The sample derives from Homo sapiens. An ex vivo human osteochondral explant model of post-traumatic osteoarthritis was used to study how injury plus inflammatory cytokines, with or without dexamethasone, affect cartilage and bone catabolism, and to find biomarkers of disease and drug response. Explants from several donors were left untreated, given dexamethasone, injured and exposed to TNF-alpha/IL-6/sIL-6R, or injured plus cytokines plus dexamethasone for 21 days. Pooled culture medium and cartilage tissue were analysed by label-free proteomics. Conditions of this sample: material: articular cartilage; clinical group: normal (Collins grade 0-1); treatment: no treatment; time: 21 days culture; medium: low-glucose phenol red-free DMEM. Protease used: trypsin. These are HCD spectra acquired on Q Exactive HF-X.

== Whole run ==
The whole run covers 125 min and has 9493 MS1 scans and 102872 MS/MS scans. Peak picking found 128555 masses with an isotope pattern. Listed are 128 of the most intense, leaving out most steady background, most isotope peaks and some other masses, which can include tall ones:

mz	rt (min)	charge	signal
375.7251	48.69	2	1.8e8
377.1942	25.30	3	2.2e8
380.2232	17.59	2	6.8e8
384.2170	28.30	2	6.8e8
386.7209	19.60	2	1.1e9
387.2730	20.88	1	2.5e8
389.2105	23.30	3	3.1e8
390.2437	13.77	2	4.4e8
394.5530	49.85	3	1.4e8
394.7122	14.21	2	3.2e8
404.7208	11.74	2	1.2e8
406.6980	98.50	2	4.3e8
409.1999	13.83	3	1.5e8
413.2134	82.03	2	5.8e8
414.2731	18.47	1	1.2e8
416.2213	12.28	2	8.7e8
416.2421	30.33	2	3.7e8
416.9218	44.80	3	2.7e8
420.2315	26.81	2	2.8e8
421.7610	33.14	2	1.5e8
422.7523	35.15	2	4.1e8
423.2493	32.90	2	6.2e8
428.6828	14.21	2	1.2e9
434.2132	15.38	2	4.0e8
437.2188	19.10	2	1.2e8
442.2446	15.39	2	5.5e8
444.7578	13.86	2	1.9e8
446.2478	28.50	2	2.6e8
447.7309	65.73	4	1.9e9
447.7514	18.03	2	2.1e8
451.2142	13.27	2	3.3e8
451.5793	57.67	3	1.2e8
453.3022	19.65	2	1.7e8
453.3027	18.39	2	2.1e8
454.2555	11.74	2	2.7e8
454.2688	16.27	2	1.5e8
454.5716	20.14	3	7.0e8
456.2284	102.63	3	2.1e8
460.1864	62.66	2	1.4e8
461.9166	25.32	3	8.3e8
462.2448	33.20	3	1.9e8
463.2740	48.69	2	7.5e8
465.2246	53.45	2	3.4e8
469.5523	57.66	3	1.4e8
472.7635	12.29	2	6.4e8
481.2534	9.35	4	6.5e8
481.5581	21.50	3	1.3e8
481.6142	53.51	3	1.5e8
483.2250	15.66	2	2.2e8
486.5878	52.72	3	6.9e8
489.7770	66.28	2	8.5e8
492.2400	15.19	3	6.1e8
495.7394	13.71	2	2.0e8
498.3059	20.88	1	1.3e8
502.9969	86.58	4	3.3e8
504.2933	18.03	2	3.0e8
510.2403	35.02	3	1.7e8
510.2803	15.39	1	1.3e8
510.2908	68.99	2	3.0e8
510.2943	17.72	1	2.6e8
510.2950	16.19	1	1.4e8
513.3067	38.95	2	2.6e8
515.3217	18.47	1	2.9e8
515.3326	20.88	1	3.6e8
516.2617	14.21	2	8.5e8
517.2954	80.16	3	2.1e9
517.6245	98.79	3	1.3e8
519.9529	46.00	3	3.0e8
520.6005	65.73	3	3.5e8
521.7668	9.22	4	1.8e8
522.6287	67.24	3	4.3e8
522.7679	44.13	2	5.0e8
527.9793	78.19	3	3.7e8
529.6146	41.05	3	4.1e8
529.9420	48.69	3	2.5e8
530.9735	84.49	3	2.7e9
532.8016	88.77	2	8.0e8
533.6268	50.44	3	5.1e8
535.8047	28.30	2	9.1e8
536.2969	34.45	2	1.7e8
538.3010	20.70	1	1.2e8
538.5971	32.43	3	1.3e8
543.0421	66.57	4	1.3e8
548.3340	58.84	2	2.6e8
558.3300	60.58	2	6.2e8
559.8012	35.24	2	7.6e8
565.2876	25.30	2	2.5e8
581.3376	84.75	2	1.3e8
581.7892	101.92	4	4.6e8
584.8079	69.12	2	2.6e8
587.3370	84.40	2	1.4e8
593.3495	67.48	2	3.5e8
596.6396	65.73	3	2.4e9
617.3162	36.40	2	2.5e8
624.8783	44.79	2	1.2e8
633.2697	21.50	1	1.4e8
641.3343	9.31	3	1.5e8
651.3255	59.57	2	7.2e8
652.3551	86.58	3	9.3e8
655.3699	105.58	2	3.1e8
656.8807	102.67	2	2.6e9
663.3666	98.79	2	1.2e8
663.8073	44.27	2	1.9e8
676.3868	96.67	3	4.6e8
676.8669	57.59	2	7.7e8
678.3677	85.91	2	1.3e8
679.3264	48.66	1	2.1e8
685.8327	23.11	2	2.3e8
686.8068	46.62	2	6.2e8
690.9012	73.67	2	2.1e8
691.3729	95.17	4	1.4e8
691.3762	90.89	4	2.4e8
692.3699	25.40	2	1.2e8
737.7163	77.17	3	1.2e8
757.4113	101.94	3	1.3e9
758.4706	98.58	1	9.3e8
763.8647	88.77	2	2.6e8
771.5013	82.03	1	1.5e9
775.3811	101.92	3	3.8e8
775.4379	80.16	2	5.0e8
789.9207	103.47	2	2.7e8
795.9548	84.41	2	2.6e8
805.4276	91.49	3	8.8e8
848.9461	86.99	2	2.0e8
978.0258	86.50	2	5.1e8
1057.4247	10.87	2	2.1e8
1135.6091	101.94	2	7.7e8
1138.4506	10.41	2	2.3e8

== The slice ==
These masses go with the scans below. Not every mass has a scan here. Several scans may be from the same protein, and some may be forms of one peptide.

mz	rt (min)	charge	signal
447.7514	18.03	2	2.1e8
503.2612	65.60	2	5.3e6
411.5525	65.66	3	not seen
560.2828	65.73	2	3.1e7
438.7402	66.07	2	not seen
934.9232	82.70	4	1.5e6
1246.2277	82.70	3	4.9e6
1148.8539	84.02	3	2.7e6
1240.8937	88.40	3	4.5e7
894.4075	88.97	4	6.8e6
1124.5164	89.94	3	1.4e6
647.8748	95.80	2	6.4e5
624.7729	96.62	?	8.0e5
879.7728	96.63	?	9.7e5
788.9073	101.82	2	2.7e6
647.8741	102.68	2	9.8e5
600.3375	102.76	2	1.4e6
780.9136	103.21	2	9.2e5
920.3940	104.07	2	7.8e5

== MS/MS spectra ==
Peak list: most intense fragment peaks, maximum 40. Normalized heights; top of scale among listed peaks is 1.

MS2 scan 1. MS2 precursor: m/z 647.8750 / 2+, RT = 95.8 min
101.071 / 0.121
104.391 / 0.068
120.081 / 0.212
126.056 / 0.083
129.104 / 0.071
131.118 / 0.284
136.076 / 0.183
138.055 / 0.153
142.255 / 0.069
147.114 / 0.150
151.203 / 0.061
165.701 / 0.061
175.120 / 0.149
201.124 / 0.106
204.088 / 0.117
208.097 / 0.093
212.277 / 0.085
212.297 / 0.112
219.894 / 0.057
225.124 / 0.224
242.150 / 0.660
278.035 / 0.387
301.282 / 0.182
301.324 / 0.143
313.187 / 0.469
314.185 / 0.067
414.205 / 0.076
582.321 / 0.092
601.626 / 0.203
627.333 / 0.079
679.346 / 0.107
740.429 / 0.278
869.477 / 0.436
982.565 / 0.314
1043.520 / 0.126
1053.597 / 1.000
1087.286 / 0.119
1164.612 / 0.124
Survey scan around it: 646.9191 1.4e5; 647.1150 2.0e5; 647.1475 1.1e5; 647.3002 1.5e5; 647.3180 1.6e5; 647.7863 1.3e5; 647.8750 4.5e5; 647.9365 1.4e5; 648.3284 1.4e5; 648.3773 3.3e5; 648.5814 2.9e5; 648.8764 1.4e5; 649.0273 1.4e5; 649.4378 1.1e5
Ranking:
- IQAIELED(-18.01)LLR [possible, 50%]
- IQAIELE(-18.01)DLLR [unlikely, 35%]
The site of the modification is ambiguous.
Protein: Biglycan (BGN, P21810)
Explained peaks, assuming the first:
101.071 / 0.121 (imm(Q))
104.391 / 0.068 (?)
120.081 / 0.212 (?)
126.056 / 0.083 (?)
129.104 / 0.071 (?)
131.118 / 0.284 (?)
136.076 / 0.183 (?)
138.055 / 0.153 (?)
142.255 / 0.069 (?)
147.114 / 0.150 (?)
151.203 / 0.061 (?)
165.701 / 0.061 (?)
175.120 / 0.149 (y1)
201.124 / 0.106 (?)
204.088 / 0.117 (?)
208.097 / 0.093 (?)
212.277 / 0.085 (?)
212.297 / 0.112 (?)
219.894 / 0.057 (?)
225.124 / 0.224 (b2-NH3)
242.150 / 0.660 (b2)
278.035 / 0.387 (?)
301.282 / 0.182 (?)
301.324 / 0.143 (?)
313.187 / 0.469 (b3)
314.185 / 0.067 (?)
414.205 / 0.076 (?)
582.321 / 0.092 (y10-H2O++)
601.626 / 0.203 (?)
627.333 / 0.079 (?)
679.346 / 0.107 (?)
740.429 / 0.278 (y6)
869.477 / 0.436 (y7)
982.565 / 0.314 (y8)
1043.520 / 0.126 (?)
1053.597 / 1.000 (y9)
1087.286 / 0.119 (?)
1164.612 / 0.124 (y10-NH3)

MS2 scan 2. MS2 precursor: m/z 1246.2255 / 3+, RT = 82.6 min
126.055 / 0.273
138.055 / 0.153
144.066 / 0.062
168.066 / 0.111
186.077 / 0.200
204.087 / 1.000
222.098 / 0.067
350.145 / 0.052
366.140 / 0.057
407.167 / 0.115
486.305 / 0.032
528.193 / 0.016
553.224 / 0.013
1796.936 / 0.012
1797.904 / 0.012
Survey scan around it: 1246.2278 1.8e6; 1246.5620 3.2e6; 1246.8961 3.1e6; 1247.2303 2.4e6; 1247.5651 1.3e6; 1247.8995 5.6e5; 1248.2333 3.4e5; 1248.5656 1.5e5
Ranking: none found

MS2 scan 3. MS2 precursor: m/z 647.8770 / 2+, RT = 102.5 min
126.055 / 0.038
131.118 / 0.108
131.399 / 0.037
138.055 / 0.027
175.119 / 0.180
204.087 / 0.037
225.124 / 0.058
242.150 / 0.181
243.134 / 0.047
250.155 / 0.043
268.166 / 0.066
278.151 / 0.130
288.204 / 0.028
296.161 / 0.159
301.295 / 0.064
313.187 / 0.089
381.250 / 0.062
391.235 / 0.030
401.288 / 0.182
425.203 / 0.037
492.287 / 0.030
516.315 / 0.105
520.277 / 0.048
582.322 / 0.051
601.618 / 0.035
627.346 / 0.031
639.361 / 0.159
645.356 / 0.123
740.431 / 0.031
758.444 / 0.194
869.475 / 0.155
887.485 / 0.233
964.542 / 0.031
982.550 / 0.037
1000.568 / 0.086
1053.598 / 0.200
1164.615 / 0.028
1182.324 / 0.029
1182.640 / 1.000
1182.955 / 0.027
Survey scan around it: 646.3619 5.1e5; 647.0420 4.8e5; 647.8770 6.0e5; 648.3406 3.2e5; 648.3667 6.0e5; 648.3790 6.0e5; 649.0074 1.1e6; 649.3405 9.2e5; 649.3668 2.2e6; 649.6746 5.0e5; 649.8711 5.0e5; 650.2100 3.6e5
Ranking:
- IQAIE(-18.01)LEDLLR [likely, 65%]
Protein: Biglycan (BGN, P21810), if the peptide is right
Explained peaks:
126.055 / 0.038 (?)
131.118 / 0.108 (?)
131.399 / 0.037 (?)
138.055 / 0.027 (?)
175.119 / 0.180 (y1)
204.087 / 0.037 (?)
225.124 / 0.058 (b2-NH3)
242.150 / 0.181 (b2)
243.134 / 0.047 (int LE)
250.155 / 0.043 (?)
268.166 / 0.066 (?)
278.151 / 0.130 (?)
288.204 / 0.028 (y2)
296.161 / 0.159 (b3-NH3)
301.295 / 0.064 (?)
313.187 / 0.089 (b3)
381.250 / 0.062 (?)
391.235 / 0.030 (?)
401.288 / 0.182 (y3)
425.203 / 0.037 (?)
492.287 / 0.030 (?)
516.315 / 0.105 (y4)
520.277 / 0.048 (b5-NH3)
582.322 / 0.051 (y10-H2O++)
601.618 / 0.035 (?)
627.346 / 0.031 (y5-H2O)
639.361 / 0.159 (prec-NH3++)
645.356 / 0.123 (y5)
740.431 / 0.031 (y6-H2O)
758.444 / 0.194 (y6)
869.475 / 0.155 (y7)
887.485 / 0.233 (?)
964.542 / 0.031 (y8-H2O)
982.550 / 0.037 (y8)
1000.568 / 0.086 (?)
1053.598 / 0.200 (y9)
1164.615 / 0.028 (?)
1182.324 / 0.029 (?)
1182.640 / 1.000 (?)
1182.955 / 0.027 (?)

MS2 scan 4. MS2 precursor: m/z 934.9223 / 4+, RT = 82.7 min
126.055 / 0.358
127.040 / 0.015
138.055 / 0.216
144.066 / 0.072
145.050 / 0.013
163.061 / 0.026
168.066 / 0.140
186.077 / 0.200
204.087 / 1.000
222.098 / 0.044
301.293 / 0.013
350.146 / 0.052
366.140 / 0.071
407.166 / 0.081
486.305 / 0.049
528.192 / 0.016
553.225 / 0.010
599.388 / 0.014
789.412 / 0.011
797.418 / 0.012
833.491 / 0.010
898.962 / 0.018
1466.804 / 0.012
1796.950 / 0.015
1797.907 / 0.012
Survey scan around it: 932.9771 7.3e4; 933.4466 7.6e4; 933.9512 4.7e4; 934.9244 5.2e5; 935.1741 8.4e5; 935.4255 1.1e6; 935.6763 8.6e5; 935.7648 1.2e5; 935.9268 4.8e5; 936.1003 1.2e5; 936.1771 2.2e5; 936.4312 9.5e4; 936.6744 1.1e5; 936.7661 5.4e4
Ranking:
- M(+15.99)IENGSLSFLPTLR plus an N-glycan near 2143 Da; its composition is open [probable, 90%]
Protein: Biglycan (BGN, P21810)
Explained peaks:
126.055 / 0.358 (?)
127.040 / 0.015 (?)
138.055 / 0.216 (oxonium HexNAc fragment)
144.066 / 0.072 (oxonium HexNAc fragment)
145.050 / 0.013 (?)
163.061 / 0.026 (?)
168.066 / 0.140 (oxonium HexNAc-2H2O)
186.077 / 0.200 (oxonium HexNAc-H2O)
204.087 / 1.000 (oxonium HexNAc)
222.098 / 0.044 (?)
301.293 / 0.013 (?)
350.146 / 0.052 (?)
366.140 / 0.071 (oxonium HexHexNAc)
407.166 / 0.081 (?)
486.305 / 0.049 (y4)
528.192 / 0.016 (oxonium Hex2HexNAc)
553.225 / 0.010 (?)
599.388 / 0.014 (y5)
789.412 / 0.011 (?)
797.418 / 0.012 (Y0++)
833.491 / 0.010 (y7)
898.962 / 0.018 (Y1++)
1466.804 / 0.012 (?)
1796.950 / 0.015 (?)
1797.907 / 0.012 (?)

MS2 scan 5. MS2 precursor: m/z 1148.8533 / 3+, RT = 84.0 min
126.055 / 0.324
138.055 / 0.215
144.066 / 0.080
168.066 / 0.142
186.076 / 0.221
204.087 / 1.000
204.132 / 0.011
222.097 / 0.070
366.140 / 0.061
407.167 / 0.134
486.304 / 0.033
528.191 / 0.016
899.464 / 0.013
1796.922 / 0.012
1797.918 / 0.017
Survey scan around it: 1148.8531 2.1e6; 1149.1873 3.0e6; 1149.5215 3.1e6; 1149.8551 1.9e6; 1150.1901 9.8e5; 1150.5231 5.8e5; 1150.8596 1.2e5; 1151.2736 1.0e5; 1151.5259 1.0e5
Ranking: no confident match

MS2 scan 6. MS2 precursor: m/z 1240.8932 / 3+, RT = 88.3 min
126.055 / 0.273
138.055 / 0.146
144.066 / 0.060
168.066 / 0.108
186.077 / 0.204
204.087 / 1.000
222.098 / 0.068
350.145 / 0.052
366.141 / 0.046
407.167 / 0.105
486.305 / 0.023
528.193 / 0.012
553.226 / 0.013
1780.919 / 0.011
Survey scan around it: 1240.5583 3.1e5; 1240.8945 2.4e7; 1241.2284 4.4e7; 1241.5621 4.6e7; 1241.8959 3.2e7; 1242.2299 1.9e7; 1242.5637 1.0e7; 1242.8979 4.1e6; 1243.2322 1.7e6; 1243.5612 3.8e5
Ranking: unassigned

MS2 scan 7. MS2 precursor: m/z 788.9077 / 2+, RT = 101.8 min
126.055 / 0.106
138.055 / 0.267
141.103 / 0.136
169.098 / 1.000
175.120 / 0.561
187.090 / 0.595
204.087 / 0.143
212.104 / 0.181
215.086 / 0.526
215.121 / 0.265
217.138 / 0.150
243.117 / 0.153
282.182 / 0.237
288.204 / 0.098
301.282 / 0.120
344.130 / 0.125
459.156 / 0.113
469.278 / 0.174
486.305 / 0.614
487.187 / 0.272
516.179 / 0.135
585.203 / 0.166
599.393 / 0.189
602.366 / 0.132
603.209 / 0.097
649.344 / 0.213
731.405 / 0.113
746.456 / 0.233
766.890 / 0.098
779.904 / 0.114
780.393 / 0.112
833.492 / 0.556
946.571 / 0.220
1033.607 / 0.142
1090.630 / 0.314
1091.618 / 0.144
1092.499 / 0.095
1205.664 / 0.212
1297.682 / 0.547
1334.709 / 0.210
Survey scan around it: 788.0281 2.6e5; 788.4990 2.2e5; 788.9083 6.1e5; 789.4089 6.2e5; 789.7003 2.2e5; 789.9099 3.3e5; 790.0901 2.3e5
Ranking:
- M(+15.99)IEN(-17.03)GSLSFLPTLR [likely, 70%]
Protein: Biglycan (BGN, P21810), if the peptide is right
Explained peaks:
126.055 / 0.106 (?)
138.055 / 0.267 (?)
141.103 / 0.136 (?)
169.098 / 1.000 (?)
175.120 / 0.561 (y1)
187.090 / 0.595 (?)
204.087 / 0.143 (?)
212.104 / 0.181 (?)
215.086 / 0.526 (?)
215.121 / 0.265 (?)
217.138 / 0.150 (?)
243.117 / 0.153 (b2-H2O)
282.182 / 0.237 (?)
288.204 / 0.098 (y2)
301.282 / 0.120 (?)
344.130 / 0.125 (?)
459.156 / 0.113 (?)
469.278 / 0.174 (y4-NH3)
486.305 / 0.614 (y4)
487.187 / 0.272 (b4)
516.179 / 0.135 (?)
585.203 / 0.166 (?)
599.393 / 0.189 (y5)
602.366 / 0.132 (?)
603.209 / 0.097 (?)
649.344 / 0.213 (?)
731.405 / 0.113 (?)
746.456 / 0.233 (y6)
766.890 / 0.098 (?)
779.904 / 0.114 (prec-H2O++)
780.393 / 0.112 (prec-NH3++)
833.492 / 0.556 (y7)
946.571 / 0.220 (y8)
1033.607 / 0.142 (y9)
1090.630 / 0.314 (y10)
1091.618 / 0.144 (?)
1092.499 / 0.095 (?)
1205.664 / 0.212 (?)
1297.682 / 0.547 (?)
1334.709 / 0.210 (?)

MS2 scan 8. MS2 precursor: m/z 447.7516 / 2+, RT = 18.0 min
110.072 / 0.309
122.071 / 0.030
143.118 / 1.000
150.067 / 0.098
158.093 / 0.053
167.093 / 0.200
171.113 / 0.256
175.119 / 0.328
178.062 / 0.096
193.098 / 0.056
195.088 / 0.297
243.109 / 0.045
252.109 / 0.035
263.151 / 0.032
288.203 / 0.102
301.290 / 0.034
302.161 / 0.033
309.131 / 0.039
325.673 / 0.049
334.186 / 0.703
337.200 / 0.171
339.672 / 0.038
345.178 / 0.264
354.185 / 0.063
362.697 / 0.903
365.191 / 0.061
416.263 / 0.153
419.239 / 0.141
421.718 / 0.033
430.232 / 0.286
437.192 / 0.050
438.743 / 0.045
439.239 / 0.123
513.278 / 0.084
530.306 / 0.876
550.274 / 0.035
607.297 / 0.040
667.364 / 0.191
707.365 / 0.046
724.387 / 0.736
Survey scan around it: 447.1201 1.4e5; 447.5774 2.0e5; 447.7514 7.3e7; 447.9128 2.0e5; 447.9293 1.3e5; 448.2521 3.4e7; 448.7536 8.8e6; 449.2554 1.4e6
Ranking:
- GLGHNQIR [confident, 99%]
Protein: Biglycan (BGN, P21810)
Explained peaks:
110.072 / 0.309 (imm(H))
122.071 / 0.030 (?)
143.118 / 1.000 (a2)
150.067 / 0.098 (?)
158.093 / 0.053 (y1-NH3)
167.093 / 0.200 (int GH-CO)
171.113 / 0.256 (b2)
175.119 / 0.328 (y1)
178.062 / 0.096 (?)
193.098 / 0.056 (?)
195.088 / 0.297 (int GH)
243.109 / 0.045 (int NQ)
252.109 / 0.035 (int HN)
263.151 / 0.032 (?)
288.203 / 0.102 (y2)
301.290 / 0.034 (?)
302.161 / 0.033 (?)
309.131 / 0.039 (int GHN)
325.673 / 0.049 (y5-NH3++)
334.186 / 0.703 (y5++)
337.200 / 0.171 (a4)
339.672 / 0.038 (?)
345.178 / 0.264 (?)
354.185 / 0.063 (y6-NH3++)
362.697 / 0.903 (y6++)
365.191 / 0.061 (b4)
416.263 / 0.153 (y3)
419.239 / 0.141 (y7++)
421.718 / 0.033 (?)
430.232 / 0.286 (?)
437.192 / 0.050 (int GHNQ)
438.743 / 0.045 (prec-H2O++)
439.239 / 0.123 (prec-NH3++)
513.278 / 0.084 (y4-NH3)
530.306 / 0.876 (y4)
550.274 / 0.035 (?)
607.297 / 0.040 (b6)
667.364 / 0.191 (y5)
707.365 / 0.046 (y6-NH3)
724.387 / 0.736 (y6)

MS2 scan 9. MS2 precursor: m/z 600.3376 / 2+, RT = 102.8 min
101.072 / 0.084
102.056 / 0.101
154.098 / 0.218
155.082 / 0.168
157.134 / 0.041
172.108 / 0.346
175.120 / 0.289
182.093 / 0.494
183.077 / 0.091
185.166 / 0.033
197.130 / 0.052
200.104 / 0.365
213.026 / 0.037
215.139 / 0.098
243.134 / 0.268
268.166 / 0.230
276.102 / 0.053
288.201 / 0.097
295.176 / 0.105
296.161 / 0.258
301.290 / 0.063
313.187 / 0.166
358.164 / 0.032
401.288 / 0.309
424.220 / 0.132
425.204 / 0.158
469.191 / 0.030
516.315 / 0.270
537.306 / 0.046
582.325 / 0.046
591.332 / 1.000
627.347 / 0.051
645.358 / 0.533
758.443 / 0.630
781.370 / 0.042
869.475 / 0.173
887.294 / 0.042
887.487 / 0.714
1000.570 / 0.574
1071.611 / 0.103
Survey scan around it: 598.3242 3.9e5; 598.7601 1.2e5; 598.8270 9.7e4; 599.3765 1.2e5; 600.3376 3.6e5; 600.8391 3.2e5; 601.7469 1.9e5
Ranking:
- QAIELEDLLR [confident, 99%]
Protein: Biglycan (BGN, P21810)
Explained peaks:
101.072 / 0.084 (a1)
102.056 / 0.101 (imm(E))
154.098 / 0.218 (?)
155.082 / 0.168 (?)
157.134 / 0.041 (?)
172.108 / 0.346 (a2)
175.120 / 0.289 (y1)
182.093 / 0.494 (b2-H2O)
183.077 / 0.091 (b2-NH3)
185.166 / 0.033 (?)
197.130 / 0.052 (?)
200.104 / 0.365 (b2)
213.026 / 0.037 (?)
215.139 / 0.098 (int IE-CO)
243.134 / 0.268 (int IE)
268.166 / 0.230 (?)
276.102 / 0.053 (?)
288.201 / 0.097 (y2)
295.176 / 0.105 (b3-H2O)
296.161 / 0.258 (b3-NH3)
301.290 / 0.063 (?)
313.187 / 0.166 (b3)
358.164 / 0.032 (int LED)
401.288 / 0.309 (y3)
424.220 / 0.132 (b4-H2O)
425.204 / 0.158 (b4-NH3)
469.191 / 0.030 (?)
516.315 / 0.270 (y4)
537.306 / 0.046 (b5-H2O)
582.325 / 0.046 (?)
591.332 / 1.000 (prec-H2O++)
627.347 / 0.051 (y5-H2O)
645.358 / 0.533 (y5)
758.443 / 0.630 (y6)
781.370 / 0.042 (b7-H2O)
869.475 / 0.173 (y7-H2O)
887.294 / 0.042 (?)
887.487 / 0.714 (y7)
1000.570 / 0.574 (y8)
1071.611 / 0.103 (y9)

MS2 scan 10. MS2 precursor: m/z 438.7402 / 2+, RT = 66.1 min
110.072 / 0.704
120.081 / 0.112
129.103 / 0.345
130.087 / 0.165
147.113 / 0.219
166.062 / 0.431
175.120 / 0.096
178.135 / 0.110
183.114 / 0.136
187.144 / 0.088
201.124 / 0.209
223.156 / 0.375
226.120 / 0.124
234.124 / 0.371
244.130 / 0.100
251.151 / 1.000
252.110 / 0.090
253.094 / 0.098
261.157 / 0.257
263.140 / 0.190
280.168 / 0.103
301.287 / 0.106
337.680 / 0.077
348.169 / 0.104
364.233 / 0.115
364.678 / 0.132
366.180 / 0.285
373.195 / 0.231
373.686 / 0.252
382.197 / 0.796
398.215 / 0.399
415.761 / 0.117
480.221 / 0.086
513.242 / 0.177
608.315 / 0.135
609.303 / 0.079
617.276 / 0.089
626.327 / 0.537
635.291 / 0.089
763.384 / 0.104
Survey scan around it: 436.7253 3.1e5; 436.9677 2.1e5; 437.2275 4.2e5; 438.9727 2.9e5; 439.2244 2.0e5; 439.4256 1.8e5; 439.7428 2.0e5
Ranking:
- LHLDHNK [confident, 99%]
Protein: Biglycan (BGN, P21810) (or a close relative)
Explained peaks:
110.072 / 0.704 (imm(H))
120.081 / 0.112 (?)
129.103 / 0.345 (y1-H2O)
130.087 / 0.165 (y1-NH3)
147.113 / 0.219 (y1)
166.062 / 0.431 (?)
175.120 / 0.096 (?)
178.135 / 0.110 (?)
183.114 / 0.136 (?)
187.144 / 0.088 (?)
201.124 / 0.209 (?)
223.156 / 0.375 (a2)
226.120 / 0.124 (?)
234.124 / 0.371 (?)
244.130 / 0.100 (y2-NH3)
251.151 / 1.000 (b2)
252.110 / 0.090 (int HN)
253.094 / 0.098 (int DH)
261.157 / 0.257 (y2)
263.140 / 0.190 (?)
280.168 / 0.103 (?)
301.287 / 0.106 (?)
337.680 / 0.077 (?)
348.169 / 0.104 (?)
364.233 / 0.115 (b3)
364.678 / 0.132 (?)
366.180 / 0.285 (int HLD)
373.195 / 0.231 (y6-H2O++)
373.686 / 0.252 (y6-NH3++)
382.197 / 0.796 (y6++)
398.215 / 0.399 (y3)
415.761 / 0.117 (?)
480.221 / 0.086 (int LDHN)
513.242 / 0.177 (y4)
608.315 / 0.135 (y5-H2O)
609.303 / 0.079 (y5-NH3)
617.276 / 0.089 (?)
626.327 / 0.537 (y5)
635.291 / 0.089 (?)
763.384 / 0.104 (y6)

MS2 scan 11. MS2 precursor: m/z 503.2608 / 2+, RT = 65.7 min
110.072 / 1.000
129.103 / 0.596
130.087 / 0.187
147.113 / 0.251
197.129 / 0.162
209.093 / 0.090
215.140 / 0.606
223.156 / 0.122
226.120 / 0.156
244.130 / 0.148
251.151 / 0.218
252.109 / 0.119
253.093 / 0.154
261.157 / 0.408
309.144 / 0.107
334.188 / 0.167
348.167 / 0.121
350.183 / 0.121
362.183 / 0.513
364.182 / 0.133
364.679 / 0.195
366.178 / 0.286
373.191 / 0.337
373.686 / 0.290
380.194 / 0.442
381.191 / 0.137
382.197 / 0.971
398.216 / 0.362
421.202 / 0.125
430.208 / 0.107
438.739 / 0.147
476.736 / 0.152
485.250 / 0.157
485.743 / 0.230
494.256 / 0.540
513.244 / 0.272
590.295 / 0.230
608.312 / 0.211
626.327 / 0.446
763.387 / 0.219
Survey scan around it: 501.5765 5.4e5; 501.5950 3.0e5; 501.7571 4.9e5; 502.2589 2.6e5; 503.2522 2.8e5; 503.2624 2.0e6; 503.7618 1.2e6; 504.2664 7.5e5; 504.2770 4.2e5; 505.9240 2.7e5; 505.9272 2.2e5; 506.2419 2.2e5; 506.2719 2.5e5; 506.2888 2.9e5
Compared with scan 10, this peptide measures about 129.04 Da heavier. Recurring here: scan 10's y1, y2, y3, y4, y5, y6 and y6++. Moved by the same mass: scan 10's b2 to 380.194 (b3 here).
Ranking:
- ELHLDHNK [confident, 99%]
Protein: Biglycan (BGN, P21810)
Explained peaks:
110.072 / 1.000 (imm(H))
129.103 / 0.596 (y1-H2O)
130.087 / 0.187 (y1-NH3)
147.113 / 0.251 (y1)
197.129 / 0.162 (?)
209.093 / 0.090 (?)
215.140 / 0.606 (a2)
223.156 / 0.122 (int LH-CO)
226.120 / 0.156 (?)
244.130 / 0.148 (y2-NH3)
251.151 / 0.218 (int LH)
252.109 / 0.119 (int HN)
253.093 / 0.154 (int DH)
261.157 / 0.408 (y2)
309.144 / 0.107 (?)
334.188 / 0.167 (?)
348.167 / 0.121 (?)
350.183 / 0.121 (?)
362.183 / 0.513 (b3-H2O)
364.182 / 0.133 (b6-H2O++)
364.679 / 0.195 (?)
366.178 / 0.286 (int HLD)
373.191 / 0.337 (?)
373.686 / 0.290 (y6-NH3++)
380.194 / 0.442 (b3)
381.191 / 0.137 (y3-NH3)
382.197 / 0.971 (y6++)
398.216 / 0.362 (y3)
421.202 / 0.125 (b7-H2O++)
430.208 / 0.107 (b7++)
438.739 / 0.147 (y7++)
476.736 / 0.152 (?)
485.250 / 0.157 (?)
485.743 / 0.230 (?)
494.256 / 0.540 (prec-H2O++)
513.244 / 0.272 (y4)
590.295 / 0.230 (b5-H2O)
608.312 / 0.211 (b5)
626.327 / 0.446 (y5)
763.387 / 0.219 (y6)

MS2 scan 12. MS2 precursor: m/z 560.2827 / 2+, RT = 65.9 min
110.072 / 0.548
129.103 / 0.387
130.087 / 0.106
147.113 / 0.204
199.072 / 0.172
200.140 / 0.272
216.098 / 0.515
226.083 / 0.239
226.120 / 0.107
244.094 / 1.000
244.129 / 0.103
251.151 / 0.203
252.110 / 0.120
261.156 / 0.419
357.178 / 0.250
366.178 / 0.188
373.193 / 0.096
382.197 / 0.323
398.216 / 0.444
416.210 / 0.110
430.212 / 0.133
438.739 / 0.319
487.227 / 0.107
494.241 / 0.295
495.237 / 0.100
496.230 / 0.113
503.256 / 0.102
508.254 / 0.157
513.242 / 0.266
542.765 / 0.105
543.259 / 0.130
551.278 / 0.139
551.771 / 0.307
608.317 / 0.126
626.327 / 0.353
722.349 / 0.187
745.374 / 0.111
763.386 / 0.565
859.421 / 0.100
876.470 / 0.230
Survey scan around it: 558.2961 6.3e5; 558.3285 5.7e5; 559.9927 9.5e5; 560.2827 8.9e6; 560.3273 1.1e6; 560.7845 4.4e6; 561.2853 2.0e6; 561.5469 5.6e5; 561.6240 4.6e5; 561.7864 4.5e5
Relative to scan 11, the neutral mass is about 114.04 Da heavier. The peaks in common include scan 11's y1, y2, y3, y4, y5, y6, y6++ and y7++. Moved by the same mass, divided by the ion's charge: scan 11's b3 to 494.241 (b4 here), b5 to 722.349 (b6 here), b7++ to 487.227 (b8++ here).
Ranking:
- NELHLDHNK [confident, 99%]
Protein: Biglycan (BGN, P21810)
Explained peaks:
110.072 / 0.548 (imm(H))
129.103 / 0.387 (y1-H2O)
130.087 / 0.106 (y1-NH3)
147.113 / 0.204 (y1)
199.072 / 0.172 (?)
200.140 / 0.272 (?)
216.098 / 0.515 (a2)
226.083 / 0.239 (b2-H2O)
226.120 / 0.107 (?)
244.094 / 1.000 (b2)
244.129 / 0.103 (y2-NH3)
251.151 / 0.203 (int LH)
252.110 / 0.120 (int HN)
261.156 / 0.419 (y2)
357.178 / 0.250 (b3)
366.178 / 0.188 (int HLD)
373.193 / 0.096 (y6-H2O++)
382.197 / 0.323 (y6++)
398.216 / 0.444 (y3)
416.210 / 0.110 (?)
430.212 / 0.133 (b7++)
438.739 / 0.319 (y7++)
487.227 / 0.107 (b8++)
494.241 / 0.295 (b4)
495.237 / 0.100 (y4-H2O)
496.230 / 0.113 (?)
503.256 / 0.102 (y8++)
508.254 / 0.157 (?)
513.242 / 0.266 (y4)
542.765 / 0.105 (?)
543.259 / 0.130 (?)
551.278 / 0.139 (prec-H2O++)
551.771 / 0.307 (prec-NH3++)
608.317 / 0.126 (y5-H2O)
626.327 / 0.353 (y5)
722.349 / 0.187 (b6)
745.374 / 0.111 (y6-H2O)
763.386 / 0.565 (y6)
859.421 / 0.100 (?)
876.470 / 0.230 (y7)

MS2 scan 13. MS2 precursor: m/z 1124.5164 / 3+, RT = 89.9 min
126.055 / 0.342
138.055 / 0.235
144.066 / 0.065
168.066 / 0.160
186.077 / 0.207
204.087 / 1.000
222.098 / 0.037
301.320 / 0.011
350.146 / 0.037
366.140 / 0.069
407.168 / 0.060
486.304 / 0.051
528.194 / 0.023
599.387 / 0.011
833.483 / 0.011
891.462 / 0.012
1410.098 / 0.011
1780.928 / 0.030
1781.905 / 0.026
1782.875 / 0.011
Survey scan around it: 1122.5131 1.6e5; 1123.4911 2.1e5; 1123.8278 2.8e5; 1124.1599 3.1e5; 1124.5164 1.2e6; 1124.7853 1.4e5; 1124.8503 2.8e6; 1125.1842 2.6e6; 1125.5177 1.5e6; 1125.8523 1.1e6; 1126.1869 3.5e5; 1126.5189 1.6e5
Ranking: no confident match

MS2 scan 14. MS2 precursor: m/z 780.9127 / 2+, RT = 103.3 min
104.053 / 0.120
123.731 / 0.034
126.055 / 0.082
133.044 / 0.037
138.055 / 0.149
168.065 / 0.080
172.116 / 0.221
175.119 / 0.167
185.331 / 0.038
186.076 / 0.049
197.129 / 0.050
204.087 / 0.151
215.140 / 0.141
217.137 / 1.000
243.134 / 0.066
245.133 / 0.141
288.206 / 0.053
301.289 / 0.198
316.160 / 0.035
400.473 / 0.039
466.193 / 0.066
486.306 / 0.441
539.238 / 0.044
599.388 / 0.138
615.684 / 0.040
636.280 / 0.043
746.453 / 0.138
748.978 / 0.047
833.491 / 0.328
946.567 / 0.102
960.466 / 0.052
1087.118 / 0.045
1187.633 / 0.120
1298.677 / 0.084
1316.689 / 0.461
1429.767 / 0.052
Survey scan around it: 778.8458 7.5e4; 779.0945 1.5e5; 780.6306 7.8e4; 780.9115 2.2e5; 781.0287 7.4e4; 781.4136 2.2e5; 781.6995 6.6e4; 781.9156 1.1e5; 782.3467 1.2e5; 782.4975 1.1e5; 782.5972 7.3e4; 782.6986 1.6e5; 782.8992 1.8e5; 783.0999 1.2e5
Ranking:
- MIEN(-17.03)GSLSFLPTLR [likely, 70%]
Protein: Biglycan (BGN, P21810), if the peptide is right
Explained peaks:
104.053 / 0.120 (imm(M))
123.731 / 0.034 (?)
126.055 / 0.082 (?)
133.044 / 0.037 (?)
138.055 / 0.149 (?)
168.065 / 0.080 (?)
172.116 / 0.221 (?)
175.119 / 0.167 (y1)
185.331 / 0.038 (?)
186.076 / 0.049 (?)
197.129 / 0.050 (int TL-H2O)
204.087 / 0.151 (?)
215.140 / 0.141 (int TL)
217.137 / 1.000 (a2)
243.134 / 0.066 (int IE)
245.133 / 0.141 (b2)
288.206 / 0.053 (y2)
301.289 / 0.198 (?)
316.160 / 0.035 (?)
400.473 / 0.039 (?)
466.193 / 0.066 (?)
486.306 / 0.441 (y4)
539.238 / 0.044 (?)
599.388 / 0.138 (y5)
615.684 / 0.040 (?)
636.280 / 0.043 (?)
746.453 / 0.138 (y6)
748.978 / 0.047 (?)
833.491 / 0.328 (y7)
946.567 / 0.102 (y8)
960.466 / 0.052 (?)
1087.118 / 0.045 (?)
1187.633 / 0.120 (y11)
1298.677 / 0.084 (y12-H2O)
1316.689 / 0.461 (y12)
1429.767 / 0.052 (y13)

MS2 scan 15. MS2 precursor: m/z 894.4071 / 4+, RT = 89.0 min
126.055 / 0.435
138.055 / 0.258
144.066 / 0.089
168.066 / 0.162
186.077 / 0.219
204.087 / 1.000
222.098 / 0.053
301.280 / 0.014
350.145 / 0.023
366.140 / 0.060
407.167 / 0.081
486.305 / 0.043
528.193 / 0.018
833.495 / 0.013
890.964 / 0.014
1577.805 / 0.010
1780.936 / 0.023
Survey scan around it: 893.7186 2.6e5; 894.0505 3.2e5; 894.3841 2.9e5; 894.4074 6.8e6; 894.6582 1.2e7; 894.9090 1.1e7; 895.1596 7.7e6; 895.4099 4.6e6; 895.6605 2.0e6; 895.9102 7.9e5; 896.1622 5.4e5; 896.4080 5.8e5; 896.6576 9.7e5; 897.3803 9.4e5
Ranking: no peptide assigned

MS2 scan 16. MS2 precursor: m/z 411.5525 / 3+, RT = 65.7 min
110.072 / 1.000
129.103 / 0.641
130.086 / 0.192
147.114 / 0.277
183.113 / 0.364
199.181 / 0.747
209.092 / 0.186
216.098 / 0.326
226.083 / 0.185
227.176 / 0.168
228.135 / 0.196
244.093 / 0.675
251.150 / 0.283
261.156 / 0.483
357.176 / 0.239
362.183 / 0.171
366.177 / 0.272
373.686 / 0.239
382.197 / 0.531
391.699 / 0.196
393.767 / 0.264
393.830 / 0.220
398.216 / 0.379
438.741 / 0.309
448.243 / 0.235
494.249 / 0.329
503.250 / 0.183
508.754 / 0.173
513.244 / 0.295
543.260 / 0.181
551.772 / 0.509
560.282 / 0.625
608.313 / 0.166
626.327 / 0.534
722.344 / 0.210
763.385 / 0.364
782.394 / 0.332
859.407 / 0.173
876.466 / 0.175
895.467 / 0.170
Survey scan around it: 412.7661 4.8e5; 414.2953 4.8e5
Relative to scan 12, this peptide measures about 113.08 Da heavier. The peaks in common include that scan's y2, y3, y4, y5, y6, y6++, y7 and y7++. Shifted by that mass: that scan's b2 to 357.176 (b3 here).
Ranking:
- LNELHLDHNK [confident, 99%]
Protein: Biglycan (BGN, P21810)
Explained peaks:
110.072 / 1.000 (imm(H))
129.103 / 0.641 (y1-H2O)
130.086 / 0.192 (y1-NH3)
147.114 / 0.277 (y1)
183.113 / 0.364 (?)
199.181 / 0.747 (?)
209.092 / 0.186 (?)
216.098 / 0.326 (int NE-CO)
226.083 / 0.185 (int NE-H2O)
227.176 / 0.168 (?)
228.135 / 0.196 (b2)
244.093 / 0.675 (int NE)
251.150 / 0.283 (int LH)
261.156 / 0.483 (y2)
357.176 / 0.239 (b3)
362.183 / 0.171 (?)
366.177 / 0.272 (int HLD)
373.686 / 0.239 (y6-NH3++)
382.197 / 0.531 (y6++)
391.699 / 0.196 (?)
393.767 / 0.264 (?)
393.830 / 0.220 (?)
398.216 / 0.379 (y3)
438.741 / 0.309 (y7++)
448.243 / 0.235 (?)
494.249 / 0.329 (y8-H2O++)
503.250 / 0.183 (?)
508.754 / 0.173 (?)
513.244 / 0.295 (y4)
543.260 / 0.181 (?)
551.772 / 0.509 (y9-NH3++)
560.282 / 0.625 (y9++)
608.313 / 0.166 (y5-H2O)
626.327 / 0.534 (y5)
722.344 / 0.210 (?)
763.385 / 0.364 (y6)
782.394 / 0.332 (?)
859.407 / 0.173 (?)
876.466 / 0.175 (y7)
895.467 / 0.170 (?)

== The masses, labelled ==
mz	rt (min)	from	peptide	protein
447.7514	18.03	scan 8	GLGHNQIR	BGN
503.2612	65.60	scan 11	ELHLDHNK	BGN
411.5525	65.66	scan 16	LNELHLDHNK	BGN
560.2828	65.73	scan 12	NELHLDHNK	BGN
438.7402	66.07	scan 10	LHLDHNK	BGN (or a close relative)
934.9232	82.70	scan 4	M(+15.99)IENGSLSFLPTLR with an N-glycan of about 2143 Da, composition not settled	BGN
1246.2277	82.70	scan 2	unknown	-
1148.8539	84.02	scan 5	unknown	-
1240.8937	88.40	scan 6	unknown	-
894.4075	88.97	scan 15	unknown	-
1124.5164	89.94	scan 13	unknown	-
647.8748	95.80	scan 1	IQAIELED(-18.01)LLR (site uncertain)	BGN
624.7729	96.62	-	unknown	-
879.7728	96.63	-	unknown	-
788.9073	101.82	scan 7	M(+15.99)IEN(-17.03)GSLSFLPTLR (uncertain)	BGN, if the peptide is right
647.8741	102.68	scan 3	IQAIE(-18.01)LEDLLR (uncertain)	BGN, if the peptide is right
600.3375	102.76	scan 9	QAIELEDLLR	BGN
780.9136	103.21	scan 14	MIEN(-17.03)GSLSFLPTLR (uncertain)	BGN, if the peptide is right
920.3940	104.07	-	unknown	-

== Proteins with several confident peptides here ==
- Scans 1, 4, 8, 9, 10, 11, 12 and 16: 8 peptides of Biglycan (BGN, P21810). These scans cover residues 231-251 and 259-280 of its 368 residues. 1 of the peptides could also come from a close relative. Scans 3, 7 and 14 may belong here too.